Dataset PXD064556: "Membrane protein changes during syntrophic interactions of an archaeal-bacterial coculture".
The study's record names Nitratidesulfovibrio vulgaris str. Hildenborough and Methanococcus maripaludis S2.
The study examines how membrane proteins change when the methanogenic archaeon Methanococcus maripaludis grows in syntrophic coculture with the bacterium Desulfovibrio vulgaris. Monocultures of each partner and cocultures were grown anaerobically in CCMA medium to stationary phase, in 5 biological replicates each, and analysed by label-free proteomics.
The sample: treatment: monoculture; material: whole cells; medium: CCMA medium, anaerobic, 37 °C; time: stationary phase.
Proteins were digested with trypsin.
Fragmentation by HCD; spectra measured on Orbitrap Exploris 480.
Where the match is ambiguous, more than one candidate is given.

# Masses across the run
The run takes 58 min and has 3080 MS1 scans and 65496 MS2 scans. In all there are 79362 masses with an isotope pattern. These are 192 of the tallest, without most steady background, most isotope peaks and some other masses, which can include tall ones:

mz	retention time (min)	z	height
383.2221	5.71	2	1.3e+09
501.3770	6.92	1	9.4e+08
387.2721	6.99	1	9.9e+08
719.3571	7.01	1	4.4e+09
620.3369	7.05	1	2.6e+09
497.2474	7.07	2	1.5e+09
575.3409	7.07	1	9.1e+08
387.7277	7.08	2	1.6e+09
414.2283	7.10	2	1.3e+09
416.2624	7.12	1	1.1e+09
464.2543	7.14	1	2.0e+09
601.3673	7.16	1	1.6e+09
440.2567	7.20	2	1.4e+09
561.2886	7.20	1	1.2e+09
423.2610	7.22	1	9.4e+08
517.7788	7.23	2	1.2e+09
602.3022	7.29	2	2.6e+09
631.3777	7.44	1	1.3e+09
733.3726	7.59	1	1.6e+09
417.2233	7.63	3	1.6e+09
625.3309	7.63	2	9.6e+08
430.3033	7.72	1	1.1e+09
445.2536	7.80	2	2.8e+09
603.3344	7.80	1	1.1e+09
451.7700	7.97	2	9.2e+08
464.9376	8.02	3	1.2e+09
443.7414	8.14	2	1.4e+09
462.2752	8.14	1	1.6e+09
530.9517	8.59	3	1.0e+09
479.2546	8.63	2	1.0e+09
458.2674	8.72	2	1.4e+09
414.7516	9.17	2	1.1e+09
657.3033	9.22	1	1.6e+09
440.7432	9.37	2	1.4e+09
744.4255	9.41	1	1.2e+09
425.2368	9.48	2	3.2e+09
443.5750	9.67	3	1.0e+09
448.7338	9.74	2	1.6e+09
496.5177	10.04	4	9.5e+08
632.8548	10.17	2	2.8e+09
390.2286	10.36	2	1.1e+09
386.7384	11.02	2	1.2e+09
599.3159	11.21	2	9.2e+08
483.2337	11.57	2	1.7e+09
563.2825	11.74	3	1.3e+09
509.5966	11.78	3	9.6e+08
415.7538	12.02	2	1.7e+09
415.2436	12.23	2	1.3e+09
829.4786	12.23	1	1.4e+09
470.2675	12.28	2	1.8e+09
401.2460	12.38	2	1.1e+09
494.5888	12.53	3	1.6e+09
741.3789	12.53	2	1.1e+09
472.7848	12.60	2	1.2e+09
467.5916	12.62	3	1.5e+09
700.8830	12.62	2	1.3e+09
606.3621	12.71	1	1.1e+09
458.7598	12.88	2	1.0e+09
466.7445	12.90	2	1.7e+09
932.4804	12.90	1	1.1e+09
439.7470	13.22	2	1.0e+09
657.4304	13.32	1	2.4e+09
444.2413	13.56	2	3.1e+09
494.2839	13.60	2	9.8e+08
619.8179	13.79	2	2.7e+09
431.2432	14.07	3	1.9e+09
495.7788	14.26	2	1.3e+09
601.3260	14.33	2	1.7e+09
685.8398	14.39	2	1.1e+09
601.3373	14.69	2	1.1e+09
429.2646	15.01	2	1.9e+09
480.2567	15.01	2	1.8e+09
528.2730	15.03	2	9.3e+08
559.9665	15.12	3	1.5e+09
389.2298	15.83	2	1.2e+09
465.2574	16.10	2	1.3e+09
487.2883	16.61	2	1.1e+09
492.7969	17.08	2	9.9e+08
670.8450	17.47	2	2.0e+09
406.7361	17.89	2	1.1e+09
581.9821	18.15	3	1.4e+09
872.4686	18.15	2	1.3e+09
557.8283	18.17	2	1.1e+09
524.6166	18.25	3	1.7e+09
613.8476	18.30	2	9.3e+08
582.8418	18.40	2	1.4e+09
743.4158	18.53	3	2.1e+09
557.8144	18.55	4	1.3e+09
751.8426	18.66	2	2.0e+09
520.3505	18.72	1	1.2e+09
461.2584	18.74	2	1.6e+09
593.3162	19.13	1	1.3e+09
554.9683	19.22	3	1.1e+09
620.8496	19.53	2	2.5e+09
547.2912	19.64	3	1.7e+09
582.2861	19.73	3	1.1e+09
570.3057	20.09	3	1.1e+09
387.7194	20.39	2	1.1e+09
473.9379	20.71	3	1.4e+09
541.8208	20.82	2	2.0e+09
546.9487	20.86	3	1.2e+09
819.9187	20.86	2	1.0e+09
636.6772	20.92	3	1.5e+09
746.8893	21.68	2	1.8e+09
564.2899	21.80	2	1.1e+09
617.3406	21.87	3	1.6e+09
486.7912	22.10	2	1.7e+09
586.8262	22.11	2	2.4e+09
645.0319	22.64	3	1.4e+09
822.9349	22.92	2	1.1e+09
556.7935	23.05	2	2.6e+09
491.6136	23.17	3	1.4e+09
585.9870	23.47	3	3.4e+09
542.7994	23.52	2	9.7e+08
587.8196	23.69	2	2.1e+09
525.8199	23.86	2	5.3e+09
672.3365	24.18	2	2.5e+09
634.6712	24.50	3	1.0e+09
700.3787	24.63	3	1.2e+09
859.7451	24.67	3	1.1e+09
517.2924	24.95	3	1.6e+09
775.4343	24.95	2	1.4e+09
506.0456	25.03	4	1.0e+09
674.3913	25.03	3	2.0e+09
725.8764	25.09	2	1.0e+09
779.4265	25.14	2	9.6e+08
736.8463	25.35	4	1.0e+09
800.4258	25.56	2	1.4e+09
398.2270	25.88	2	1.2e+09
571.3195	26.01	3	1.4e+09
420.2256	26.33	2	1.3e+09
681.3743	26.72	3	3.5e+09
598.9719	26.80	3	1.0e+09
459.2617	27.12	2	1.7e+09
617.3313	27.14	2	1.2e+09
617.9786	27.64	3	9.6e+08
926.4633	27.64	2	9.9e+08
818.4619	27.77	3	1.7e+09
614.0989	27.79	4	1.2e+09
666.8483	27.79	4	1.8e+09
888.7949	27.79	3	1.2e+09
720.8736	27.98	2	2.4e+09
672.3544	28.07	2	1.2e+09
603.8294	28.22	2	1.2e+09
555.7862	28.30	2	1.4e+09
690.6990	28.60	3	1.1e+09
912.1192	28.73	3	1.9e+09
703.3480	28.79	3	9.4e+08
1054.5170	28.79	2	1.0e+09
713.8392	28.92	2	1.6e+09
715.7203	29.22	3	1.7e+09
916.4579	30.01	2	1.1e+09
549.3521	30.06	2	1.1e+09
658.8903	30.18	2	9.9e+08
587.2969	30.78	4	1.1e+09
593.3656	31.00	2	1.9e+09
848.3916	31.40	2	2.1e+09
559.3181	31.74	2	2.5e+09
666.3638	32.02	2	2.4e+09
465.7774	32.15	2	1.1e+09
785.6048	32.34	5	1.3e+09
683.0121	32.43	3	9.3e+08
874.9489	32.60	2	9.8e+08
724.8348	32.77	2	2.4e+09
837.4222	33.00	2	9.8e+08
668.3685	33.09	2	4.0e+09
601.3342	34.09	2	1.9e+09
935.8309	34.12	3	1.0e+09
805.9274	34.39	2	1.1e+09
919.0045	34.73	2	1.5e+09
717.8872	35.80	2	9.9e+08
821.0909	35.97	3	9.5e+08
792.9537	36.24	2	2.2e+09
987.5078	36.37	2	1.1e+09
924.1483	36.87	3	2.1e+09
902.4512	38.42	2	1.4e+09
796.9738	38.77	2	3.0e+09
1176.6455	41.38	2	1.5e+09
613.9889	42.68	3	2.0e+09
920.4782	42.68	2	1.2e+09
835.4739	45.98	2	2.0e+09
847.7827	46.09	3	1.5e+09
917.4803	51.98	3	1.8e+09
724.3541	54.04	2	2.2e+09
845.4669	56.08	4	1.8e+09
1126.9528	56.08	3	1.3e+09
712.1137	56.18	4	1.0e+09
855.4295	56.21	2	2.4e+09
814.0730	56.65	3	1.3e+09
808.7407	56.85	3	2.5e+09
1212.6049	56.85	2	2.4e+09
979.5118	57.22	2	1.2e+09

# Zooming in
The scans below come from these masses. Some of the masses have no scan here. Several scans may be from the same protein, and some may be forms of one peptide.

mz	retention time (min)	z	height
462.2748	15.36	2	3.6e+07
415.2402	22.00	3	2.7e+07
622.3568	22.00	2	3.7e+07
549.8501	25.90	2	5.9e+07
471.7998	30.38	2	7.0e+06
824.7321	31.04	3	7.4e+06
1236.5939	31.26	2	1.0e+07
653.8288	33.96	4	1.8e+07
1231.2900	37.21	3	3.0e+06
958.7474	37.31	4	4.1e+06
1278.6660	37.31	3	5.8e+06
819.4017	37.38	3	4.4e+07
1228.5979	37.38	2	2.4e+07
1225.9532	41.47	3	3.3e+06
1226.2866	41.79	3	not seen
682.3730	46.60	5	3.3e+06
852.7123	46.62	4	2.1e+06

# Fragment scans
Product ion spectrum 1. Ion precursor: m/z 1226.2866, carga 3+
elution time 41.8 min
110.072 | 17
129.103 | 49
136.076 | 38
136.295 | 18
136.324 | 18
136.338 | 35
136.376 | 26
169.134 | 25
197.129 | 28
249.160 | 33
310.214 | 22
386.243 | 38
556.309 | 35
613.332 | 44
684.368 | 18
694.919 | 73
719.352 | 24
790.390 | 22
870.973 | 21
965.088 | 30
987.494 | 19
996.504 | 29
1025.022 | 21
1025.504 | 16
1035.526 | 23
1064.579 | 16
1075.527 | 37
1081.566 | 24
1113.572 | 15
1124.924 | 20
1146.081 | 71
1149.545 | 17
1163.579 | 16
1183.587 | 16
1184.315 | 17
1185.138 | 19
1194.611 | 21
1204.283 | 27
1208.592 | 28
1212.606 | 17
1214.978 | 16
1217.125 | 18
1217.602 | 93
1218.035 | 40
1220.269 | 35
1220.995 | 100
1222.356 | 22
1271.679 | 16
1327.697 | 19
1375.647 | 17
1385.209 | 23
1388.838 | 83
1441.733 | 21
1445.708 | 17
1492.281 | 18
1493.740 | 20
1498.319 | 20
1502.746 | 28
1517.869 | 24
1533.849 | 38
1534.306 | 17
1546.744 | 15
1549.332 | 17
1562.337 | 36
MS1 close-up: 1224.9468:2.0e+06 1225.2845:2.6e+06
Ions assigned: 719.35 y7 | 790.39 y8 +A | 1075.53 y11 +GDI | 1217.60 y13 +AA | 1445.71 y15 +DI | 1502.75 y30 2+ | 129.10 y1-H2O | 1493.74 y30-H2O 2+ | 249.16 a2 | 1220.27 p-H2O 3+ | 110.07 imm. H | 136.08 imm. Y
First choice: YIPVISPIGVDHQGNDLN(deam)LNADIAAGDIAGAMNAQK (20%); alternatively YIPVISPIGVDHQGN(deam)DLNLNADIAAGDIAGAMNAQK (15%); alternatively YIPVISPIGVDHQGNDLNLN(deam)ADIAAGDIAGAMNAQK (10%); alternatively YIPVISPIGVDHQ(deam)GNDLNLNADIAAGDIAGAMNAQK (5%); alternatively something unlisted (50%)
The site of the modification is ambiguous.

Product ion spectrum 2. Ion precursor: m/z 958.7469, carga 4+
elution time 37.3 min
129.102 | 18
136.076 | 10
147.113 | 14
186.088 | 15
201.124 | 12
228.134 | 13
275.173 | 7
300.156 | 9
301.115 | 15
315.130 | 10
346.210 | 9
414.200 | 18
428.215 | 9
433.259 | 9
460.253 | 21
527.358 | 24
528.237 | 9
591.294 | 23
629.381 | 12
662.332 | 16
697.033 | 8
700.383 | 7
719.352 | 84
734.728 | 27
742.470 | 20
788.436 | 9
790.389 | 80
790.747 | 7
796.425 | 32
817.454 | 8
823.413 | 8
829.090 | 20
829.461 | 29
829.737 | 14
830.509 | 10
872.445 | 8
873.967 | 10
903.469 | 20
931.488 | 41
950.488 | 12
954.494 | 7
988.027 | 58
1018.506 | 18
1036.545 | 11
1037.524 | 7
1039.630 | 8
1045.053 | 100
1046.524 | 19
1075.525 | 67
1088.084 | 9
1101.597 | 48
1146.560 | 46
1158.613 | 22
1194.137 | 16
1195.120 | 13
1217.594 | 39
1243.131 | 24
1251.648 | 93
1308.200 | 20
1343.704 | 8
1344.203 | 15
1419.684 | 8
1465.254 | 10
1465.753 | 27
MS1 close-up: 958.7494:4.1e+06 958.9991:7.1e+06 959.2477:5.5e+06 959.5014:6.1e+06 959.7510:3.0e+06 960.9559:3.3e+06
Ions assigned: 147.11 y1 +K | 275.17 y2 +Q | 346.21 y3 +A | 460.25 y4 +N | 591.29 y5 +M | 662.33 y6 +A | 719.35 y7 +G | 790.39 y8 +A | 903.47 y9 +I | 1018.51 y10 +D | 1075.53 y11 +G | 1146.56 y12 +A | 1217.59 y13 +A | 872.45 y18 2+ | 433.26 b3 +RYI | 629.38 b5 +PV | 742.47 b6 +I | 1039.63 b9 +SPI | 788.44 b14 2+ | 873.97 b16 2+ +GN | 931.49 b17 2+ +D | 988.03 b18 2+ +L | 1045.05 b19 2+ +N | 697.03 b19 3+ | 1101.60 b20 2+ +L | 734.73 b20 3+ | 1158.61 b21 2+ +N | 1194.14 b22 2+ +A | 796.43 b22 3+ | 1251.65 b23 2+ +D | 1308.20 b24 2+ +I | 1343.70 b25 2+ +A | 1465.25 b28 2+ +AGD | 129.10 y1-H2O | 1036.55 b19-NH3 2+ | 1243.13 b23-NH3 2+ | 954.49 p-NH3 4+ | 186.09 internal-QG | 201.12 internal-IS | 228.13 internal-LN | 300.16 internal-ADI | 301.12 internal-NAD | 315.13 internal-AAGD | 414.20 internal-LNAD | 136.08 imm. Y | 1344.20 b25 2+ M+1 | 1465.75 b28 2+ M+1
First choice: RYIPVISPIGVDHQGNDLNLNADIAAGDIAGAMNAQK (99%)

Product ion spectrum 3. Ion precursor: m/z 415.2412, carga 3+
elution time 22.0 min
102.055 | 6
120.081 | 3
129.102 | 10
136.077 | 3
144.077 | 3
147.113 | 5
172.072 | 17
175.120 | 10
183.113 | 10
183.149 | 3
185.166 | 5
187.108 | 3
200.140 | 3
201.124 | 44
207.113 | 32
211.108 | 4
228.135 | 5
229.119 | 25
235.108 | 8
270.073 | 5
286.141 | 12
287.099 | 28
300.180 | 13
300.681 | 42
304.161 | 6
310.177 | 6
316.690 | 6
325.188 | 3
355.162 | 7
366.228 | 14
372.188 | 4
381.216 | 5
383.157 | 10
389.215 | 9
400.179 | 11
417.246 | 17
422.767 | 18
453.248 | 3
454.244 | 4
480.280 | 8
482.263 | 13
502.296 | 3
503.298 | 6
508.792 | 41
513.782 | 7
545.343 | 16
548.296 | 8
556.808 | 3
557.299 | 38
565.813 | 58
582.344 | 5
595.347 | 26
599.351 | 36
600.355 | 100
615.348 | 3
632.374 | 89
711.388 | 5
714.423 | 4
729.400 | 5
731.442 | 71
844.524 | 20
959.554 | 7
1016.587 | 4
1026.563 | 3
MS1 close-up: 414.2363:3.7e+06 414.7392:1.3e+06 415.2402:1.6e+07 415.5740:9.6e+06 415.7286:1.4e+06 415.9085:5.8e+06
Ions assigned: 175.12 y1 +R | 304.16 y2 +E | 417.25 y3 +L | 545.34 y4 +K | 632.37 y5 +S | 316.69 y5 2+ | 731.44 y6 +V | 366.23 y6 2+ | 844.52 y7 +I | 422.77 y7 2+ | 959.55 y8 +D | 480.28 y8 2+ | 508.79 y9 2+ +G | 565.81 y10 2+ +N | 228.14 b2 +IN | 400.18 b4 +GD | 615.35 y5-NH3 | 556.81 y10-H2O 2+ | 557.30 y10-NH3 2+ | 211.11 b2-NH3 | 383.16 b4-NH3 | 200.14 a2 | 372.19 a4 | 144.08 internal-NG-CO | 172.07 internal-NG | 187.11 internal-VS | 201.12 internal-DI-CO | 229.12 internal-DI | 286.14 internal-GDI | 287.10 internal-NGD | 102.06 imm. E
First choice: INGDIVSKLER (99%)

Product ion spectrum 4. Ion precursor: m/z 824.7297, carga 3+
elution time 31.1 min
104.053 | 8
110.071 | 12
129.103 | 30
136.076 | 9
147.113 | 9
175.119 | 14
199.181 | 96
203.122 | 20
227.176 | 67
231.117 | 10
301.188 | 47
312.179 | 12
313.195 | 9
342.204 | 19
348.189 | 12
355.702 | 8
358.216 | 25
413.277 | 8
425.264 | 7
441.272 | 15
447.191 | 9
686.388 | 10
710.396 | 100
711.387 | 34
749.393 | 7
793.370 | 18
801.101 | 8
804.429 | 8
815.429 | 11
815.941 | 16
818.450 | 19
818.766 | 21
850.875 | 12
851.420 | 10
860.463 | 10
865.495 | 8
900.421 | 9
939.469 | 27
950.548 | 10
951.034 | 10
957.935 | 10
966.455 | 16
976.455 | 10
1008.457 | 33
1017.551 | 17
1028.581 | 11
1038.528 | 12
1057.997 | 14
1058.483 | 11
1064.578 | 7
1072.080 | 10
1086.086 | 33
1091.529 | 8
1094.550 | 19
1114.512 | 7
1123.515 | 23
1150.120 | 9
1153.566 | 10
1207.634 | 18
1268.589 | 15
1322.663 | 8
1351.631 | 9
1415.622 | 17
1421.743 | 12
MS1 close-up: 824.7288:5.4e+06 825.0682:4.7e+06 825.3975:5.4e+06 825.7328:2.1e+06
Ions assigned: 175.12 y1 +R | 312.18 y2 +H | 425.26 y3 +L | 710.40 y6 +PST | 355.70 y6 2+ | 939.47 y8 +ND | 1038.53 y9 +V | 1153.57 y10 +D | 1268.59 y11 +D | 1415.62 y12 +M(ox) | 793.37 y14 2+ +GI | 850.88 y15 2+ +D | 900.42 y16 2+ +V | 957.94 y17 2+ +D | 1008.46 y18 2+ +T | 1058.00 y19 2+ +V | 1123.52 y20 2+ +M | 227.18 b2 +LI | 358.22 b3 +M | 1351.63 y12-CH4SO | 976.46 y18-CH4SO 2+ | 1114.51 y20-H2O 2+ | 199.18 a2 | 203.12 internal-MV-CO | 231.12 internal-MV | 447.19 internal-MVTD | 104.05 imm. M | 110.07 imm. H
First choice: LIMVTDVDGIM(ox)DDVNDPSTLHR (99%)

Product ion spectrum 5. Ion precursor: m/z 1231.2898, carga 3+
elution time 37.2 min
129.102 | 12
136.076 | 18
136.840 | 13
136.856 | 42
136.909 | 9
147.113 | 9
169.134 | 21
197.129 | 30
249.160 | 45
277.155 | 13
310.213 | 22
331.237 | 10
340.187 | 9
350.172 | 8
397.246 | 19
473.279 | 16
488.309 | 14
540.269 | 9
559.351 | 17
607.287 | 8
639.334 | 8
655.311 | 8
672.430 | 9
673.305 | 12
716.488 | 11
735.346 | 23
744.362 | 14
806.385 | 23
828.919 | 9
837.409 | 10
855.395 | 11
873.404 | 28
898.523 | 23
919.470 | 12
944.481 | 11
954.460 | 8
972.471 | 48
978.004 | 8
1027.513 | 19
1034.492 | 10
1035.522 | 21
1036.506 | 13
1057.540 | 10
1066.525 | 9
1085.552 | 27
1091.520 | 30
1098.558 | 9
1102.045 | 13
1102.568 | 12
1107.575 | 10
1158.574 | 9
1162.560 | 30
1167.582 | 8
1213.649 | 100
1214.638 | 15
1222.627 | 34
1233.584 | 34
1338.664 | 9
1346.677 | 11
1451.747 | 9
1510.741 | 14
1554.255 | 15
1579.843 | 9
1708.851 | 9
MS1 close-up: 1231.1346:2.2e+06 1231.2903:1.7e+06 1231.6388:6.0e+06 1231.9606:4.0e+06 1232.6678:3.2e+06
Ions assigned: 147.11 y1 +K | 607.29 y5 | 735.35 y7 +GA | 806.39 y8 +A | 919.47 y9 +I | 1034.49 y10 +D | 1091.52 y11 +G | 1162.56 y12 +A | 1233.58 y13 +A | 1346.68 y14 +I | 277.16 b2 +YI | 473.28 b4 +PV | 129.10 y1-H2O | 1027.51 y11-CH4SO | 1098.56 y12-CH4SO | 1107.58 b21-NH3 2+ | 249.16 a2 | 310.21 internal-IPV | 397.25 internal-PVIS | 136.08 imm. Y
First choice: YIPVISPIGVDHQGNDLNLNADIAAGDIAGAM(ox)NAQK (90%)

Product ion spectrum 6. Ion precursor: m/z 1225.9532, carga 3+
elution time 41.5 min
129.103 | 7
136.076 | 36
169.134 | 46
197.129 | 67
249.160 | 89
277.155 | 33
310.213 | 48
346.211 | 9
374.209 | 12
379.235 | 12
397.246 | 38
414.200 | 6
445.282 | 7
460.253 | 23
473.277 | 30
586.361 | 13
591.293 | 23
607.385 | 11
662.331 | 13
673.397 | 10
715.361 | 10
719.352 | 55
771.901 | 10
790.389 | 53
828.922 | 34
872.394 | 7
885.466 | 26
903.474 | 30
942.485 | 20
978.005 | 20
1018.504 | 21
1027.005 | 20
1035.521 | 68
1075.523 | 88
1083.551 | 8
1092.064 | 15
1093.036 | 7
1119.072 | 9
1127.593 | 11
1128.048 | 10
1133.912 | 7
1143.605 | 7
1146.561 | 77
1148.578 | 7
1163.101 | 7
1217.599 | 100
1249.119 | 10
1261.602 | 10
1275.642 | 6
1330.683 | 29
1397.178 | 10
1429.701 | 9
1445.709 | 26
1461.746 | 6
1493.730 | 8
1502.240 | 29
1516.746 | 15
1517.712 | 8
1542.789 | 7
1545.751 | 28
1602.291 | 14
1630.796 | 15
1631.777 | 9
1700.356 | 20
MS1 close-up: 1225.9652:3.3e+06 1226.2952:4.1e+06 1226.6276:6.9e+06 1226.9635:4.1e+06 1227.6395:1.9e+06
Against scan 5, the neutral mass is about 16.01 Da lighter. Shared peaks include scan 5's b2 and b4. Moved by the same mass: that scan's y7 to 719.35, y8 to 790.39, y9 to 903.47, y10 to 1018.50, y11 to 1075.52.
Ions assigned: 346.21 y3 +AQK | 460.25 y4 +N | 591.29 y5 +M | 662.33 y6 +A | 719.35 y7 +G | 790.39 y8 +A | 903.47 y9 +I | 1018.50 y10 +D | 1075.52 y11 +G | 1146.56 y12 +A | 1217.60 y13 +A | 1330.68 y14 +I | 1445.71 y15 +D | 1516.75 y16 +A | 1630.80 y17 +N | 1261.60 y25 2+ | 1397.18 y28 2+ +GVD | 1502.24 y30 2+ +PI | 1545.75 y31 2+ +S | 1602.29 y32 2+ +I | 1700.36 y34 2+ +PV | 1133.91 y34 3+ | 277.16 b2 +YI | 374.21 b3 +P | 473.28 b4 +V | 586.36 b5 +I | 673.40 b6 +S | 129.10 y1-H2O | 1493.73 y30-NH3 2+ | 249.16 a2 | 445.28 a4 | 169.13 internal-PV-CO | 197.13 internal-PV | 310.21 internal-IPV | 397.25 internal-PVIS | 414.20 internal-LNAD | 607.39 internal-PVISPI | 136.08 imm. Y
First choice: YIPVISPIGVDHQGNDLNLNADIAAGDIAGAMNAQK (99%)

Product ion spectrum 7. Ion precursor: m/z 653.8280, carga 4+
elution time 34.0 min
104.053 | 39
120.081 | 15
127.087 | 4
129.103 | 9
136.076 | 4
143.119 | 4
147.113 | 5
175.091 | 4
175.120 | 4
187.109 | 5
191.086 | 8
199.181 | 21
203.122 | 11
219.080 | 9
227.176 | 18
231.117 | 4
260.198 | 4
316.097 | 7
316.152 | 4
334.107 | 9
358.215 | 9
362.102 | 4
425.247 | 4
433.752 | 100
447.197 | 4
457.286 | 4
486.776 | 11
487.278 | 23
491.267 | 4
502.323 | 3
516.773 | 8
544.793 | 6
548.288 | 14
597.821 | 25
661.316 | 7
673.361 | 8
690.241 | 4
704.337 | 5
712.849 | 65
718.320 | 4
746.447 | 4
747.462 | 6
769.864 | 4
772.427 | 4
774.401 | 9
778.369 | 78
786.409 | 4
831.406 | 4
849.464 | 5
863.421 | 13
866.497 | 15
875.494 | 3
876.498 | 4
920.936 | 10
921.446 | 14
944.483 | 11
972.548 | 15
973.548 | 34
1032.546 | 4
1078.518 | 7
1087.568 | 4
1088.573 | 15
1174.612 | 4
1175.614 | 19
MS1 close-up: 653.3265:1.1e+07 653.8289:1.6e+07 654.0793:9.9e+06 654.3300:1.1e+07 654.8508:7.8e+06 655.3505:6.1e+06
Compared with scan 4, this peptide measures about 140.12 Da heavier. Recurring here: scan 4's b2, b3 and y1. Moved by the same mass, divided by the ion's charge: scan 4's y14 2+ to 863.42 (y15 2+ here), y15 2+ to 920.94 (y16 2+ here), y18 2+ to 1078.52 (y19 2+ here).
Ions assigned: 175.12 y1 +R | 866.50 y7 | 433.75 y7 2+ | 491.27 y8 2+ +D | 548.29 y9 2+ +N | 597.82 y10 2+ +V | 712.85 y12 2+ +DD | 778.37 y13 2+ +M | 863.42 y15 2+ +GI | 920.94 y16 2+ +D | 1078.52 y19 2+ +TDV | 227.18 b2 +LI | 358.22 b3 +M | 457.29 b4 +V | 673.36 b6 +TD | 772.43 b7 +V | 944.48 b9 +DG | 849.46 y7-NH3 | 704.34 y12-NH3 2+ | 769.86 y13-NH3 2+ | 199.18 a2 | 203.12 internal-MV-CO | 231.12 internal-MV | 316.15 internal-VTD | 362.10 internal-MDD | 104.05 imm. M | 921.45 y16 2+ M+1
First choice: LIMVTDVDGIMDDVNDPSTLHRR (99%)
Probable co-eluting peptide: MSDPEMILEIK (2+), giving 147.11 y1 | 219.08 b2 | 260.20 y2 | 334.11 b3 | 502.32 y4 | 746.45 y6 | 875.49 y7 | 972.55 y8 | 1087.57 y9 | 1174.61 y10

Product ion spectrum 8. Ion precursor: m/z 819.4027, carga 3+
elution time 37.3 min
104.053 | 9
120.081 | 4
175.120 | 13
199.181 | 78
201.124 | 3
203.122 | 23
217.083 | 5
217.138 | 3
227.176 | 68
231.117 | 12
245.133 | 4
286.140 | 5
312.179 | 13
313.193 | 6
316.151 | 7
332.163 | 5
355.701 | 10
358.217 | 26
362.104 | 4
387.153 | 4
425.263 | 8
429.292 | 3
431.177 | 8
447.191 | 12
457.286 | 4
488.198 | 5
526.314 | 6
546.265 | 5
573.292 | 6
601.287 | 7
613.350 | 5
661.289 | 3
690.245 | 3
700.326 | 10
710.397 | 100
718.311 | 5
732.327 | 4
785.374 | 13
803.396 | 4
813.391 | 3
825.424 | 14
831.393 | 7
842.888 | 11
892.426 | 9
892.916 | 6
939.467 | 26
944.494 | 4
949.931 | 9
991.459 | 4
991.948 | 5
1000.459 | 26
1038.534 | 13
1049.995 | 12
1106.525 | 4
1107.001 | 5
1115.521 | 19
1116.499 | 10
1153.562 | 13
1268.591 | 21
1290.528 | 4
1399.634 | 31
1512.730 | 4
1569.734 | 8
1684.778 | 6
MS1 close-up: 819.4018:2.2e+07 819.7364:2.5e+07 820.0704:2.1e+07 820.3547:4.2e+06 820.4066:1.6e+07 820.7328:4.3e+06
Against scan 4, this peptide measures about 15.98 Da lighter. The peaks in common include that scan's y2, y3, y6, y6 2+, y8, y9, y10 and y11. Moved by the same mass, divided by the ion's charge: that scan's y12 to 1399.63, y14 2+ to 785.37, y15 2+ to 842.89, y16 2+ to 892.43, y17 2+ to 949.93.
Ions assigned: 175.12 y1 +R | 312.18 y2 +H | 425.26 y3 +L | 526.31 y4 +T | 613.35 y5 +S | 710.40 y6 +P | 355.70 y6 2+ | 825.42 y7 +D | 939.47 y8 +N | 1038.53 y9 +V | 1153.56 y10 +D | 1268.59 y11 +D | 1399.63 y12 +M | 700.33 y12 2+ | 1512.73 y13 +I | 1569.73 y14 +G | 785.37 y14 2+ | 1684.78 y15 +D | 842.89 y15 2+ | 892.43 y16 2+ +V | 949.93 y17 2+ +D | 1000.46 y18 2+ +T | 1050.00 y19 2+ +V | 1115.52 y20 2+ +M | 227.18 b2 +LI | 358.22 b3 +M | 457.29 b4 +V | 944.49 b9 | 991.46 y18-H2O 2+ | 991.95 y18-NH3 2+ | 1106.53 y20-H2O 2+ | 1107.00 y20-NH3 2+ | 199.18 a2 | 429.29 a4 | 813.39 p-H2O 3+ | 201.12 internal-VT | 203.12 internal-MV-CO | 217.08 internal-TD | 217.14 internal-IM-CO | 231.12 internal-MV | 245.13 internal-IM | 286.14 internal-DGI | 316.15 internal-VTD | 332.16 internal-MVT | 362.10 internal-MDD | 387.15 internal-DVDG | 431.18 internal-TDVD | 447.19 internal-MVTD | 104.05 imm. M
First choice: LIMVTDVDGIMDDVNDPSTLHR (99%)

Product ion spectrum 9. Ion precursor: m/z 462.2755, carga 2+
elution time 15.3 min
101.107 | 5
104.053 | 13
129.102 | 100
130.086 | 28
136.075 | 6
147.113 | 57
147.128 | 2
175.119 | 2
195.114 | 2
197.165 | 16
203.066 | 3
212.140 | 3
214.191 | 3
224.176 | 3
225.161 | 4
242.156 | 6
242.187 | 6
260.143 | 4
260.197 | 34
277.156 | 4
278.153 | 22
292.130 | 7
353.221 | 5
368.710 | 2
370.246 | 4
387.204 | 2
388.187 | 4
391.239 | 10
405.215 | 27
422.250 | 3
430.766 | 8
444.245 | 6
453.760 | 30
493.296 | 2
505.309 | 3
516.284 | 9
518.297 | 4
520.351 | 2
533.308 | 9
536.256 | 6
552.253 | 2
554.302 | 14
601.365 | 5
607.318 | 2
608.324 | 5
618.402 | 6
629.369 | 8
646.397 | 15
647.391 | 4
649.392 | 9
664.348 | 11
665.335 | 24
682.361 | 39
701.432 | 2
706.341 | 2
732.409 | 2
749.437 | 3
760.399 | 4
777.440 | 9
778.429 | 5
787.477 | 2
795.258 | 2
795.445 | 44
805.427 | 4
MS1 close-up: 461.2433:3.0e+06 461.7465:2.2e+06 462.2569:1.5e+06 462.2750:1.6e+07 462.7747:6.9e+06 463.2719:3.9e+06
Ions assigned: 147.11 y1 +K | 278.15 y2 +M | 391.24 y3 +L | 554.30 y4 +Y | 682.36 y5 +Q | 795.45 y6 +I | 242.19 b2 +KI | 370.25 b3 +Q | 533.31 b4 +Y | 646.40 b5 +L | 777.44 b6 +M | 129.10 y1-H2O | 130.09 y1-NH3 | 260.14 y2-H2O | 665.34 y5-NH3 | 224.18 b2-H2O | 225.16 b2-NH3 | 353.22 b3-NH3 | 516.28 b4-NH3 | 629.37 b5-NH3 | 101.11 a1 | 214.19 a2 | 618.40 a5 | 749.44 a6 | 453.76 p-NH3 2+ | 277.16 internal-YL | 292.13 internal-QY | 405.22 internal-IQY | 518.30 internal-IQYL | 536.26 internal-QYLM | 104.05 imm. M | 136.08 imm. Y
First choice: KIQYLMK (99%)

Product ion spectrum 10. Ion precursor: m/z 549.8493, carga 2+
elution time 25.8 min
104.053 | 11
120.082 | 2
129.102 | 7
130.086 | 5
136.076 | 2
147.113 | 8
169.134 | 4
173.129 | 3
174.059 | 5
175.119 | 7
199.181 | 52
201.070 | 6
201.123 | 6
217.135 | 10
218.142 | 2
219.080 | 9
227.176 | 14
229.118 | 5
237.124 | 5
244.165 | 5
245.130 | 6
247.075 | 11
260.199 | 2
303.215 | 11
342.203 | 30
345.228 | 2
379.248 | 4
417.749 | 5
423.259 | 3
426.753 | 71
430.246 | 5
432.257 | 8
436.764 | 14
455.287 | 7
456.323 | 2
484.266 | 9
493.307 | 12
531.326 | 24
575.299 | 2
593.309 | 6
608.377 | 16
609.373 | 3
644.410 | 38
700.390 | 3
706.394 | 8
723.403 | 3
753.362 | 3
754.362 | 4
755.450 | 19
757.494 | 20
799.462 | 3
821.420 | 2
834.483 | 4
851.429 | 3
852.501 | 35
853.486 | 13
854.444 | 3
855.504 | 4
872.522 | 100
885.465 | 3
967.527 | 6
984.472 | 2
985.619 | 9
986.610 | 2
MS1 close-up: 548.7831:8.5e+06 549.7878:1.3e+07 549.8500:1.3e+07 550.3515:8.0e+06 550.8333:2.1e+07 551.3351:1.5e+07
Ions assigned: 175.12 y1 +R | 303.22 y2 +K | 432.26 y3 +E | 531.33 y4 +V | 644.41 y5 +L | 757.49 y6 +I | 379.25 y6 2+ | 872.52 y7 +D | 436.76 y7 2+ | 493.31 y8 2+ +I | 227.18 b2 +LI | 342.20 b3 +D | 455.29 b4 +I | 199.18 a2 | 201.12 internal-ID-CO | 229.12 internal-ID
First choice: LIDILVEKR (99%)
Probable co-eluting peptide: MDPFGKYIK (2+), giving 147.11 y1 | 247.08 b2 | 260.20 y2 | 423.26 y3 | 608.38 y5 | 755.45 y6 | 852.50 y7 | 967.53 y8

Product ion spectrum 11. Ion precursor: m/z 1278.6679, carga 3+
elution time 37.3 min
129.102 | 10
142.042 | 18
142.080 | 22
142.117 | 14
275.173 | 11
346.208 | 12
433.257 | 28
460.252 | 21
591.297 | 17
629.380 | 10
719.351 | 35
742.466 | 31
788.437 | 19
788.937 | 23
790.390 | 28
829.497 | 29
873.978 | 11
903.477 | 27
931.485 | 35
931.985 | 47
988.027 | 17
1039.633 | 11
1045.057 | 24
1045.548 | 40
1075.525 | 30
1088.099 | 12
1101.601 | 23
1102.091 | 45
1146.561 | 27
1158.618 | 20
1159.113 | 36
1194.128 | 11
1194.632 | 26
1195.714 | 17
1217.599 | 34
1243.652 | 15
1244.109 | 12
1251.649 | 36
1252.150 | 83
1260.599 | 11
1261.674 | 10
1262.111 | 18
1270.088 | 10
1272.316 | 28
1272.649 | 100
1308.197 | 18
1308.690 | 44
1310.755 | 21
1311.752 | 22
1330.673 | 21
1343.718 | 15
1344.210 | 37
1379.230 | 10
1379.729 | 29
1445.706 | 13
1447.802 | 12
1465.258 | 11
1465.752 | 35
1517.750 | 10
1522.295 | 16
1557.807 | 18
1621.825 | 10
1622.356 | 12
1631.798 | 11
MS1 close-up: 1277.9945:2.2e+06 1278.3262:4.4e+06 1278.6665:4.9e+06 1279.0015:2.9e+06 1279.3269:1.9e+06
Ions assigned: 275.17 y2 +QK | 346.21 y3 +A | 460.25 y4 +N | 591.30 y5 +M | 719.35 y7 +GA | 790.39 y8 +A | 903.48 y9 +I | 1075.53 y11 +GD | 1146.56 y12 +A | 1217.60 y13 +A | 1330.67 y14 +I | 1445.71 y15 +D | 433.26 b3 +RYI | 629.38 b5 +PV | 742.47 b6 +I | 829.50 b7 +S | 1039.63 b9 +PI | 1195.71 b11 +GV | 1310.76 b12 +D | 1447.80 b13 +H | 788.44 b14 2+ +Q | 873.98 b16 2+ +GN | 931.49 b17 2+ +D | 988.03 b18 2+ +L | 1045.06 b19 2+ +N | 1101.60 b20 2+ +L | 1158.62 b21 2+ +N | 1194.13 b22 2+ +A | 1251.65 b23 2+ +D | 1308.20 b24 2+ +I | 1343.72 b25 2+ +A | 1379.23 b26 2+ +A | 1465.26 b28 2+ +GD | 129.10 y1-H2O | 1272.32 p-NH3 3+ | 788.94 b14 2+ M+1 | 931.99 b17 2+ M+1 | 1159.11 b21 2+ M+1 | 1194.63 b22 2+ M+1 | 1252.15 b23 2+ M+1 | 1272.65 p-NH3 3+ M+1 | 1308.69 b24 2+ M+1 | 1311.75 b12 M+1 | 1344.21 b25 2+ M+1 | 1379.73 b26 2+ M+1 | 1465.75 b28 2+ M+1
First choice: RYIPVISPIGVDHQGNDLNLNADIAAGDIAGAMNAQK selected as M+2 (50%); alternatively RYIPVISPIGVDHQGNDLN(deam)LNADIAAGDIAGAMNAQK selected as M+1 (25%); alternatively RYIPVISPIGVDHQGNDLNLN(deam)ADIAAGDIAGAMNAQK selected as M+1 (20%)
A deamidated peptide is hard to tell from a heavier isotope of the unmodified one.

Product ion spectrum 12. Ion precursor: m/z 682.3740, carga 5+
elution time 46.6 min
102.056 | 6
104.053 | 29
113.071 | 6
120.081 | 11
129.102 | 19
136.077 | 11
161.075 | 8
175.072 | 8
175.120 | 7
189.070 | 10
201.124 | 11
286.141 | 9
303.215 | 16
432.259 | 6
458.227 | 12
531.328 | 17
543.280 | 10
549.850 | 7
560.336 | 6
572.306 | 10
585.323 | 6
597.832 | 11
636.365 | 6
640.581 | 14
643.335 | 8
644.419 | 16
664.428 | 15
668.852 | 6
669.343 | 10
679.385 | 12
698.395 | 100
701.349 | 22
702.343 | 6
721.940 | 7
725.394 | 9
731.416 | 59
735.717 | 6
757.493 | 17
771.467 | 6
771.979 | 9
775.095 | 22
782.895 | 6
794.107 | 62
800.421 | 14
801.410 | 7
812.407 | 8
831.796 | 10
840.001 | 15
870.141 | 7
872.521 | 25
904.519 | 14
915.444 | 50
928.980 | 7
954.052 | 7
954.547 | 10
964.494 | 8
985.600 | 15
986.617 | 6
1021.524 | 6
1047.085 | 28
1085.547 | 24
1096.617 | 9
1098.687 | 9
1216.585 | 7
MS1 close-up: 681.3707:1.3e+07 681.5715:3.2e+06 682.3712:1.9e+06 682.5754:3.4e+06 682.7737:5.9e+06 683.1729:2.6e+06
Compared with scan 10, this peptide measures about 2309.15 Da heavier. The peaks in common include that scan's y1, y2, y3, y4, y5, y6 and y7.
Ions assigned: 175.12 y1 +R | 303.22 y2 +K | 432.26 y3 +E | 531.33 y4 +V | 644.42 y5 +L | 757.49 y6 +I | 872.52 y7 +D | 985.60 y8 +I | 1098.69 y9 +L | 549.85 y9 2+ | 664.43 y11 2+ +TK | 721.94 y12 2+ +D | 771.47 y13 2+ +V | 840.00 y14 2+ +H | 560.34 y14 3+ | 904.52 y15 2+ +E | 954.05 y16 2+ +V | 636.37 y16 3+ | 679.39 y17 3+ +E | 1047.09 y18 2+ +G | 698.40 y18 3+ | 1096.62 y19 2+ +V | 731.42 y19 3+ | 775.10 y20 3+ +M | 794.11 y21 3+ +G | 831.80 y22 3+ +L | 870.14 y23 3+ +D | 572.31 b5 | 701.35 b6 +E | 800.42 b7 +V | 915.44 b8 +D | 458.23 b8 2+ | 1085.55 b10 +LG | 543.28 b10 2+ | 1216.59 b11 +M | 175.07 a2 | 161.08 internal-GM-CO | 189.07 internal-GM | 286.14 internal-DLG | 102.06 imm. E | 104.05 imm. M | 954.55 y16 2+ M+1
First choice: DSQKIEVDLGMVGEVEHVDTKLIDILVEKR (99%)

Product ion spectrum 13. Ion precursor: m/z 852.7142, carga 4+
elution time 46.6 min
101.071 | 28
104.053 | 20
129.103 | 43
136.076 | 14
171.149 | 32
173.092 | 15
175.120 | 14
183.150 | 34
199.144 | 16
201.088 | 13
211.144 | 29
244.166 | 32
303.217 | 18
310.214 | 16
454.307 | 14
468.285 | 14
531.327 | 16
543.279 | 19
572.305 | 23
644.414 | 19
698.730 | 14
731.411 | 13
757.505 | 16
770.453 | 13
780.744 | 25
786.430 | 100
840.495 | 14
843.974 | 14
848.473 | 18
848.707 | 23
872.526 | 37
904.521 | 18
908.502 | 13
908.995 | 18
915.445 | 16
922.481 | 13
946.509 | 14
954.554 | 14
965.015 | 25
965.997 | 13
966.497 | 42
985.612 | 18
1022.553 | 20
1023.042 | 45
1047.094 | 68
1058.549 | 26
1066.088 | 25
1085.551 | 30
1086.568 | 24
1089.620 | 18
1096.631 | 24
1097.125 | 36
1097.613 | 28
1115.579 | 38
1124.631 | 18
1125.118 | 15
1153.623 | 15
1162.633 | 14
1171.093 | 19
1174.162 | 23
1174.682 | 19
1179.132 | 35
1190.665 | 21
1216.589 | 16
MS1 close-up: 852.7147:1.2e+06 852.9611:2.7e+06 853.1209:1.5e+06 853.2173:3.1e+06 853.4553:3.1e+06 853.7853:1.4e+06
Same neutral mass as scan 12, in a different charge state and at about the same time. The peaks in common include scan 12's y5, y6, y7, y8, y15 2+, y18 2+, y19 2+ and y19 3+.
Ions assigned: 175.12 y1 +R | 303.22 y2 +K | 531.33 y4 +VE | 644.41 y5 +L | 757.51 y6 +I | 872.53 y7 +D | 985.61 y8 +I | 904.52 y15 2+ | 1047.09 y18 2+ +GEV | 1096.63 y19 2+ +V | 731.41 y19 3+ | 1190.67 y21 2+ +GM | 572.31 b5 | 915.45 b8 +EVD | 1085.55 b10 +LG | 543.28 b10 2+ | 1216.59 b11 +M | 1153.62 y20-NH3 2+ | 848.47 p-NH3 4+ | 101.07 imm. Q | 104.05 imm. M | 1097.13 y19 2+ M+1
First choice: DSQKIEVDLGMVGEVEHVDTKLIDILVEKR (90%)

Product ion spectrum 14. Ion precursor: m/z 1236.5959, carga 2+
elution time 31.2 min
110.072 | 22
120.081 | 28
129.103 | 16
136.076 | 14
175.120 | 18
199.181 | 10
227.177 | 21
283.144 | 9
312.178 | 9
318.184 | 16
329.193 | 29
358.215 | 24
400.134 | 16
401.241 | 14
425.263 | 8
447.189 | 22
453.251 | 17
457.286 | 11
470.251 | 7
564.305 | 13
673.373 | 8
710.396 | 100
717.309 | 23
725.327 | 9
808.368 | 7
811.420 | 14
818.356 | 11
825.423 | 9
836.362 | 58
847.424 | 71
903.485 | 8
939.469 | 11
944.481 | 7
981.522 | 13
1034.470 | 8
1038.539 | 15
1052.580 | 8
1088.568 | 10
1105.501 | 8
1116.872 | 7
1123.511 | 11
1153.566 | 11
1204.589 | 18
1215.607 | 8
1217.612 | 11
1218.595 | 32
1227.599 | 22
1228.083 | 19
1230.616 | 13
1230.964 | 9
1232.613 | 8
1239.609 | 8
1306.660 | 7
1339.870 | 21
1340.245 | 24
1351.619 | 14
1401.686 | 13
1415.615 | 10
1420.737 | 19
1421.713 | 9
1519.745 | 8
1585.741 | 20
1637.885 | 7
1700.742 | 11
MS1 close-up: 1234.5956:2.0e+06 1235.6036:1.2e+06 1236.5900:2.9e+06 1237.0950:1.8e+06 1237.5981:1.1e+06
Same neutral mass as scan 4, in a different charge state and at about the same time. Shared peaks include scan 4's y2, y3, y6, y8, y9, y10, y12 and y20 2+.
Ions assigned: 175.12 y1 +R | 312.18 y2 +H | 425.26 y3 +L | 710.40 y6 +PST | 825.42 y7 +D | 939.47 y8 +N | 1038.54 y9 +V | 1153.57 y10 +D | 1415.62 y12 +M(ox)D | 1585.74 y14 +GI | 1700.74 y15 +D | 1123.51 y20 2+ | 227.18 b2 +LI | 358.22 b3 +M | 457.29 b4 +V | 944.48 b9 | 1204.59 b11 +IM(ox) | 1351.62 y12-CH4SO | 199.18 a2 | 1227.60 p-H2O 2+ | 1228.08 p-NH3 2+ | 447.19 internal-MVTD | 110.07 imm. H
First choice: LIMVTDVDGIM(ox)DDVNDPSTLHR (99%)

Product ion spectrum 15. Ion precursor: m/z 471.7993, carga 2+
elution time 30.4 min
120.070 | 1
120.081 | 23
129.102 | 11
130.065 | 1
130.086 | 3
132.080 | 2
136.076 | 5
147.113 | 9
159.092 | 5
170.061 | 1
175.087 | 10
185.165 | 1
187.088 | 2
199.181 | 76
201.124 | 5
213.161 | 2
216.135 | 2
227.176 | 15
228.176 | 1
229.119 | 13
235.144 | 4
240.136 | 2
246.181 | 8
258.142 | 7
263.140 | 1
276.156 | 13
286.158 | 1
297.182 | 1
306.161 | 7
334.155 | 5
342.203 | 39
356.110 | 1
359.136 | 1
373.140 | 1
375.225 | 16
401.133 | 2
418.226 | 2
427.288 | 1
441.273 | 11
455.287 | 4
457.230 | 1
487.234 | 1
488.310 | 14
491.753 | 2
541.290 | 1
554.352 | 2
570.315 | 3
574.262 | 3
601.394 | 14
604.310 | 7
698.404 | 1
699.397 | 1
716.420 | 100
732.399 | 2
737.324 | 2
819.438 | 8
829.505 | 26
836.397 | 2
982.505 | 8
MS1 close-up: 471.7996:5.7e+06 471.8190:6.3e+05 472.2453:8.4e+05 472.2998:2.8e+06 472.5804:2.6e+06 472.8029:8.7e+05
Against scan 10, the neutral mass is about 156.10 Da lighter. The peaks in common include that scan's b2, b3 and b4. Moved by the same mass: scan 10's y2 to 147.11 (y1 here), y3 to 276.16 (y2 here), y4 to 375.23 (y3 here), y5 to 488.31 (y4 here), y6 to 601.39 (y5 here).
Ions assigned: 147.11 y1 +K | 276.16 y2 +E | 375.23 y3 +V | 488.31 y4 +L | 601.39 y5 +I | 716.42 y6 +D | 829.51 y7 +I | 227.18 b2 +LI | 342.20 b3 +D | 455.29 b4 +I | 129.10 y1-H2O | 130.09 y1-NH3 | 258.14 y2-H2O | 698.40 y6-H2O | 699.40 y6-NH3 | 199.18 a2 | 185.17 internal-LV-CO | 201.12 internal-ID-CO | 213.16 internal-LV | 229.12 internal-ID | 441.27 internal-DILV
First choice: LIDILVEK (99%)

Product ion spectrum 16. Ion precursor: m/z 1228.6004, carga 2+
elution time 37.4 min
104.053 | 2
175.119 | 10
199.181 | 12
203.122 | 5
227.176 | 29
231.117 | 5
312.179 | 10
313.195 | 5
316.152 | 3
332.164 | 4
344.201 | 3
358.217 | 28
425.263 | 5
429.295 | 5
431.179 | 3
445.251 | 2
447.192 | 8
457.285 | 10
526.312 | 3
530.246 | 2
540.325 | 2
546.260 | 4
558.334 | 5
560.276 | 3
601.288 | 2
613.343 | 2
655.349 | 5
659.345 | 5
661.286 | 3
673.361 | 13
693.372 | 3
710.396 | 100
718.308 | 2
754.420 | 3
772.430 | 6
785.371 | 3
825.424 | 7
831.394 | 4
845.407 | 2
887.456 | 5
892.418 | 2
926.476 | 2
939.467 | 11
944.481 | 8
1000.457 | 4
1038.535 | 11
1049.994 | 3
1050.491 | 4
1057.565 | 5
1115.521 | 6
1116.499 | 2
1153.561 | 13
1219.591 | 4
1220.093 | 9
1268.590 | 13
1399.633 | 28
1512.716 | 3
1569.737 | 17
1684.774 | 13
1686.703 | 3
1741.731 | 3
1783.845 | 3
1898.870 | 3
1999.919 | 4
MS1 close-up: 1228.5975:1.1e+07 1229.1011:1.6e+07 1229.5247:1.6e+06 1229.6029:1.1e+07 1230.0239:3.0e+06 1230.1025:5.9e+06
Same neutral mass as scan 8, at another charge and at about the same time. Recurring here: that scan's y13, y14, y14 2+, y15, y16 2+, y18 2+, y19 2+ and y20 2+.
Ions assigned: 175.12 y1 +R | 312.18 y2 +H | 425.26 y3 +L | 526.31 y4 +T | 613.34 y5 +S | 710.40 y6 +P | 825.42 y7 +D | 939.47 y8 +N | 1038.54 y9 +V | 1153.56 y10 +D | 1268.59 y11 +D | 1399.63 y12 +M | 1512.72 y13 +I | 1569.74 y14 +G | 785.37 y14 2+ | 1684.77 y15 +D | 1783.85 y16 +V | 892.42 y16 2+ | 1898.87 y17 +D | 1999.92 y18 +T | 1000.46 y18 2+ | 1049.99 y19 2+ +V | 1115.52 y20 2+ +M | 227.18 b2 +LI | 358.22 b3 +M | 457.29 b4 +V | 558.33 b5 +T | 673.36 b6 +D | 772.43 b7 +V | 887.46 b8 +D | 944.48 b9 +G | 1057.57 b10 +I | 693.37 y6-NH3 | 540.33 b5-H2O | 655.35 b6-H2O | 754.42 b7-H2O | 926.48 b9-H2O | 199.18 a2 | 1219.59 p-H2O 2+ | 1220.09 p-NH3 2+ | 203.12 internal-MV-CO | 231.12 internal-MV | 316.15 internal-VTD | 332.16 internal-MVT | 344.20 internal-IMV | 431.18 internal-TDVD | 445.25 internal-IMVT | 447.19 internal-MVTD | 104.05 imm. M | 1050.49 y19 2+ M+1
First choice: LIMVTDVDGIMDDVNDPSTLHR (99%)

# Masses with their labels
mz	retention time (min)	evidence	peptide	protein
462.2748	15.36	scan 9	KIQYLMK	argB
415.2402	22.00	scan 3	INGDIVSKLER	argB
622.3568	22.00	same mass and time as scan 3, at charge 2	INGDIVSKLER	argB
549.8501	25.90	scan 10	LIDILVEKR	argB
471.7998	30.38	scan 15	LIDILVEK	argB
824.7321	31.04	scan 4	LIMVTDVDGIM(ox)DDVNDPSTLHR	argB
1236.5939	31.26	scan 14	LIMVTDVDGIM(ox)DDVNDPSTLHR	argB
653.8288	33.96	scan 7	LIMVTDVDGIMDDVNDPSTLHRR	argB
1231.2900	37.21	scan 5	YIPVISPIGVDHQGNDLNLNADIAAGDIAGAM(ox)NAQK	argB
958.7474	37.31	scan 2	RYIPVISPIGVDHQGNDLNLNADIAAGDIAGAMNAQK	argB
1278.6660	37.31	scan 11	RYIPVISPIGVDHQGNDLNLNADIAAGDIAGAMNAQK selected as M+2 (uncertain)	argB
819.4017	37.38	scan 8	LIMVTDVDGIMDDVNDPSTLHR	argB
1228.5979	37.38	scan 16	LIMVTDVDGIMDDVNDPSTLHR	argB
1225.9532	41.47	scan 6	YIPVISPIGVDHQGNDLNLNADIAAGDIAGAMNAQK	argB
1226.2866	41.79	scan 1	YIPVISPIGVDHQGNDLN(deam)LNADIAAGDIAGAMNAQK (only a guess)	argB, if the peptide is right
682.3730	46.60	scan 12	DSQKIEVDLGMVGEVEHVDTKLIDILVEKR	argB
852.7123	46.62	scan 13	DSQKIEVDLGMVGEVEHVDTKLIDILVEKR	argB

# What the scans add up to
- Scans 2, 3, 4, 5, 6, 7, 8, 9, 10, 11, 12, 13, 14, 15 and 16: 9 peptides of Acetylglutamate kinase (argB, Q6M154). These scans cover residues 103-113 and 134-229 of its 294 residues. Scan 1 may belong here too.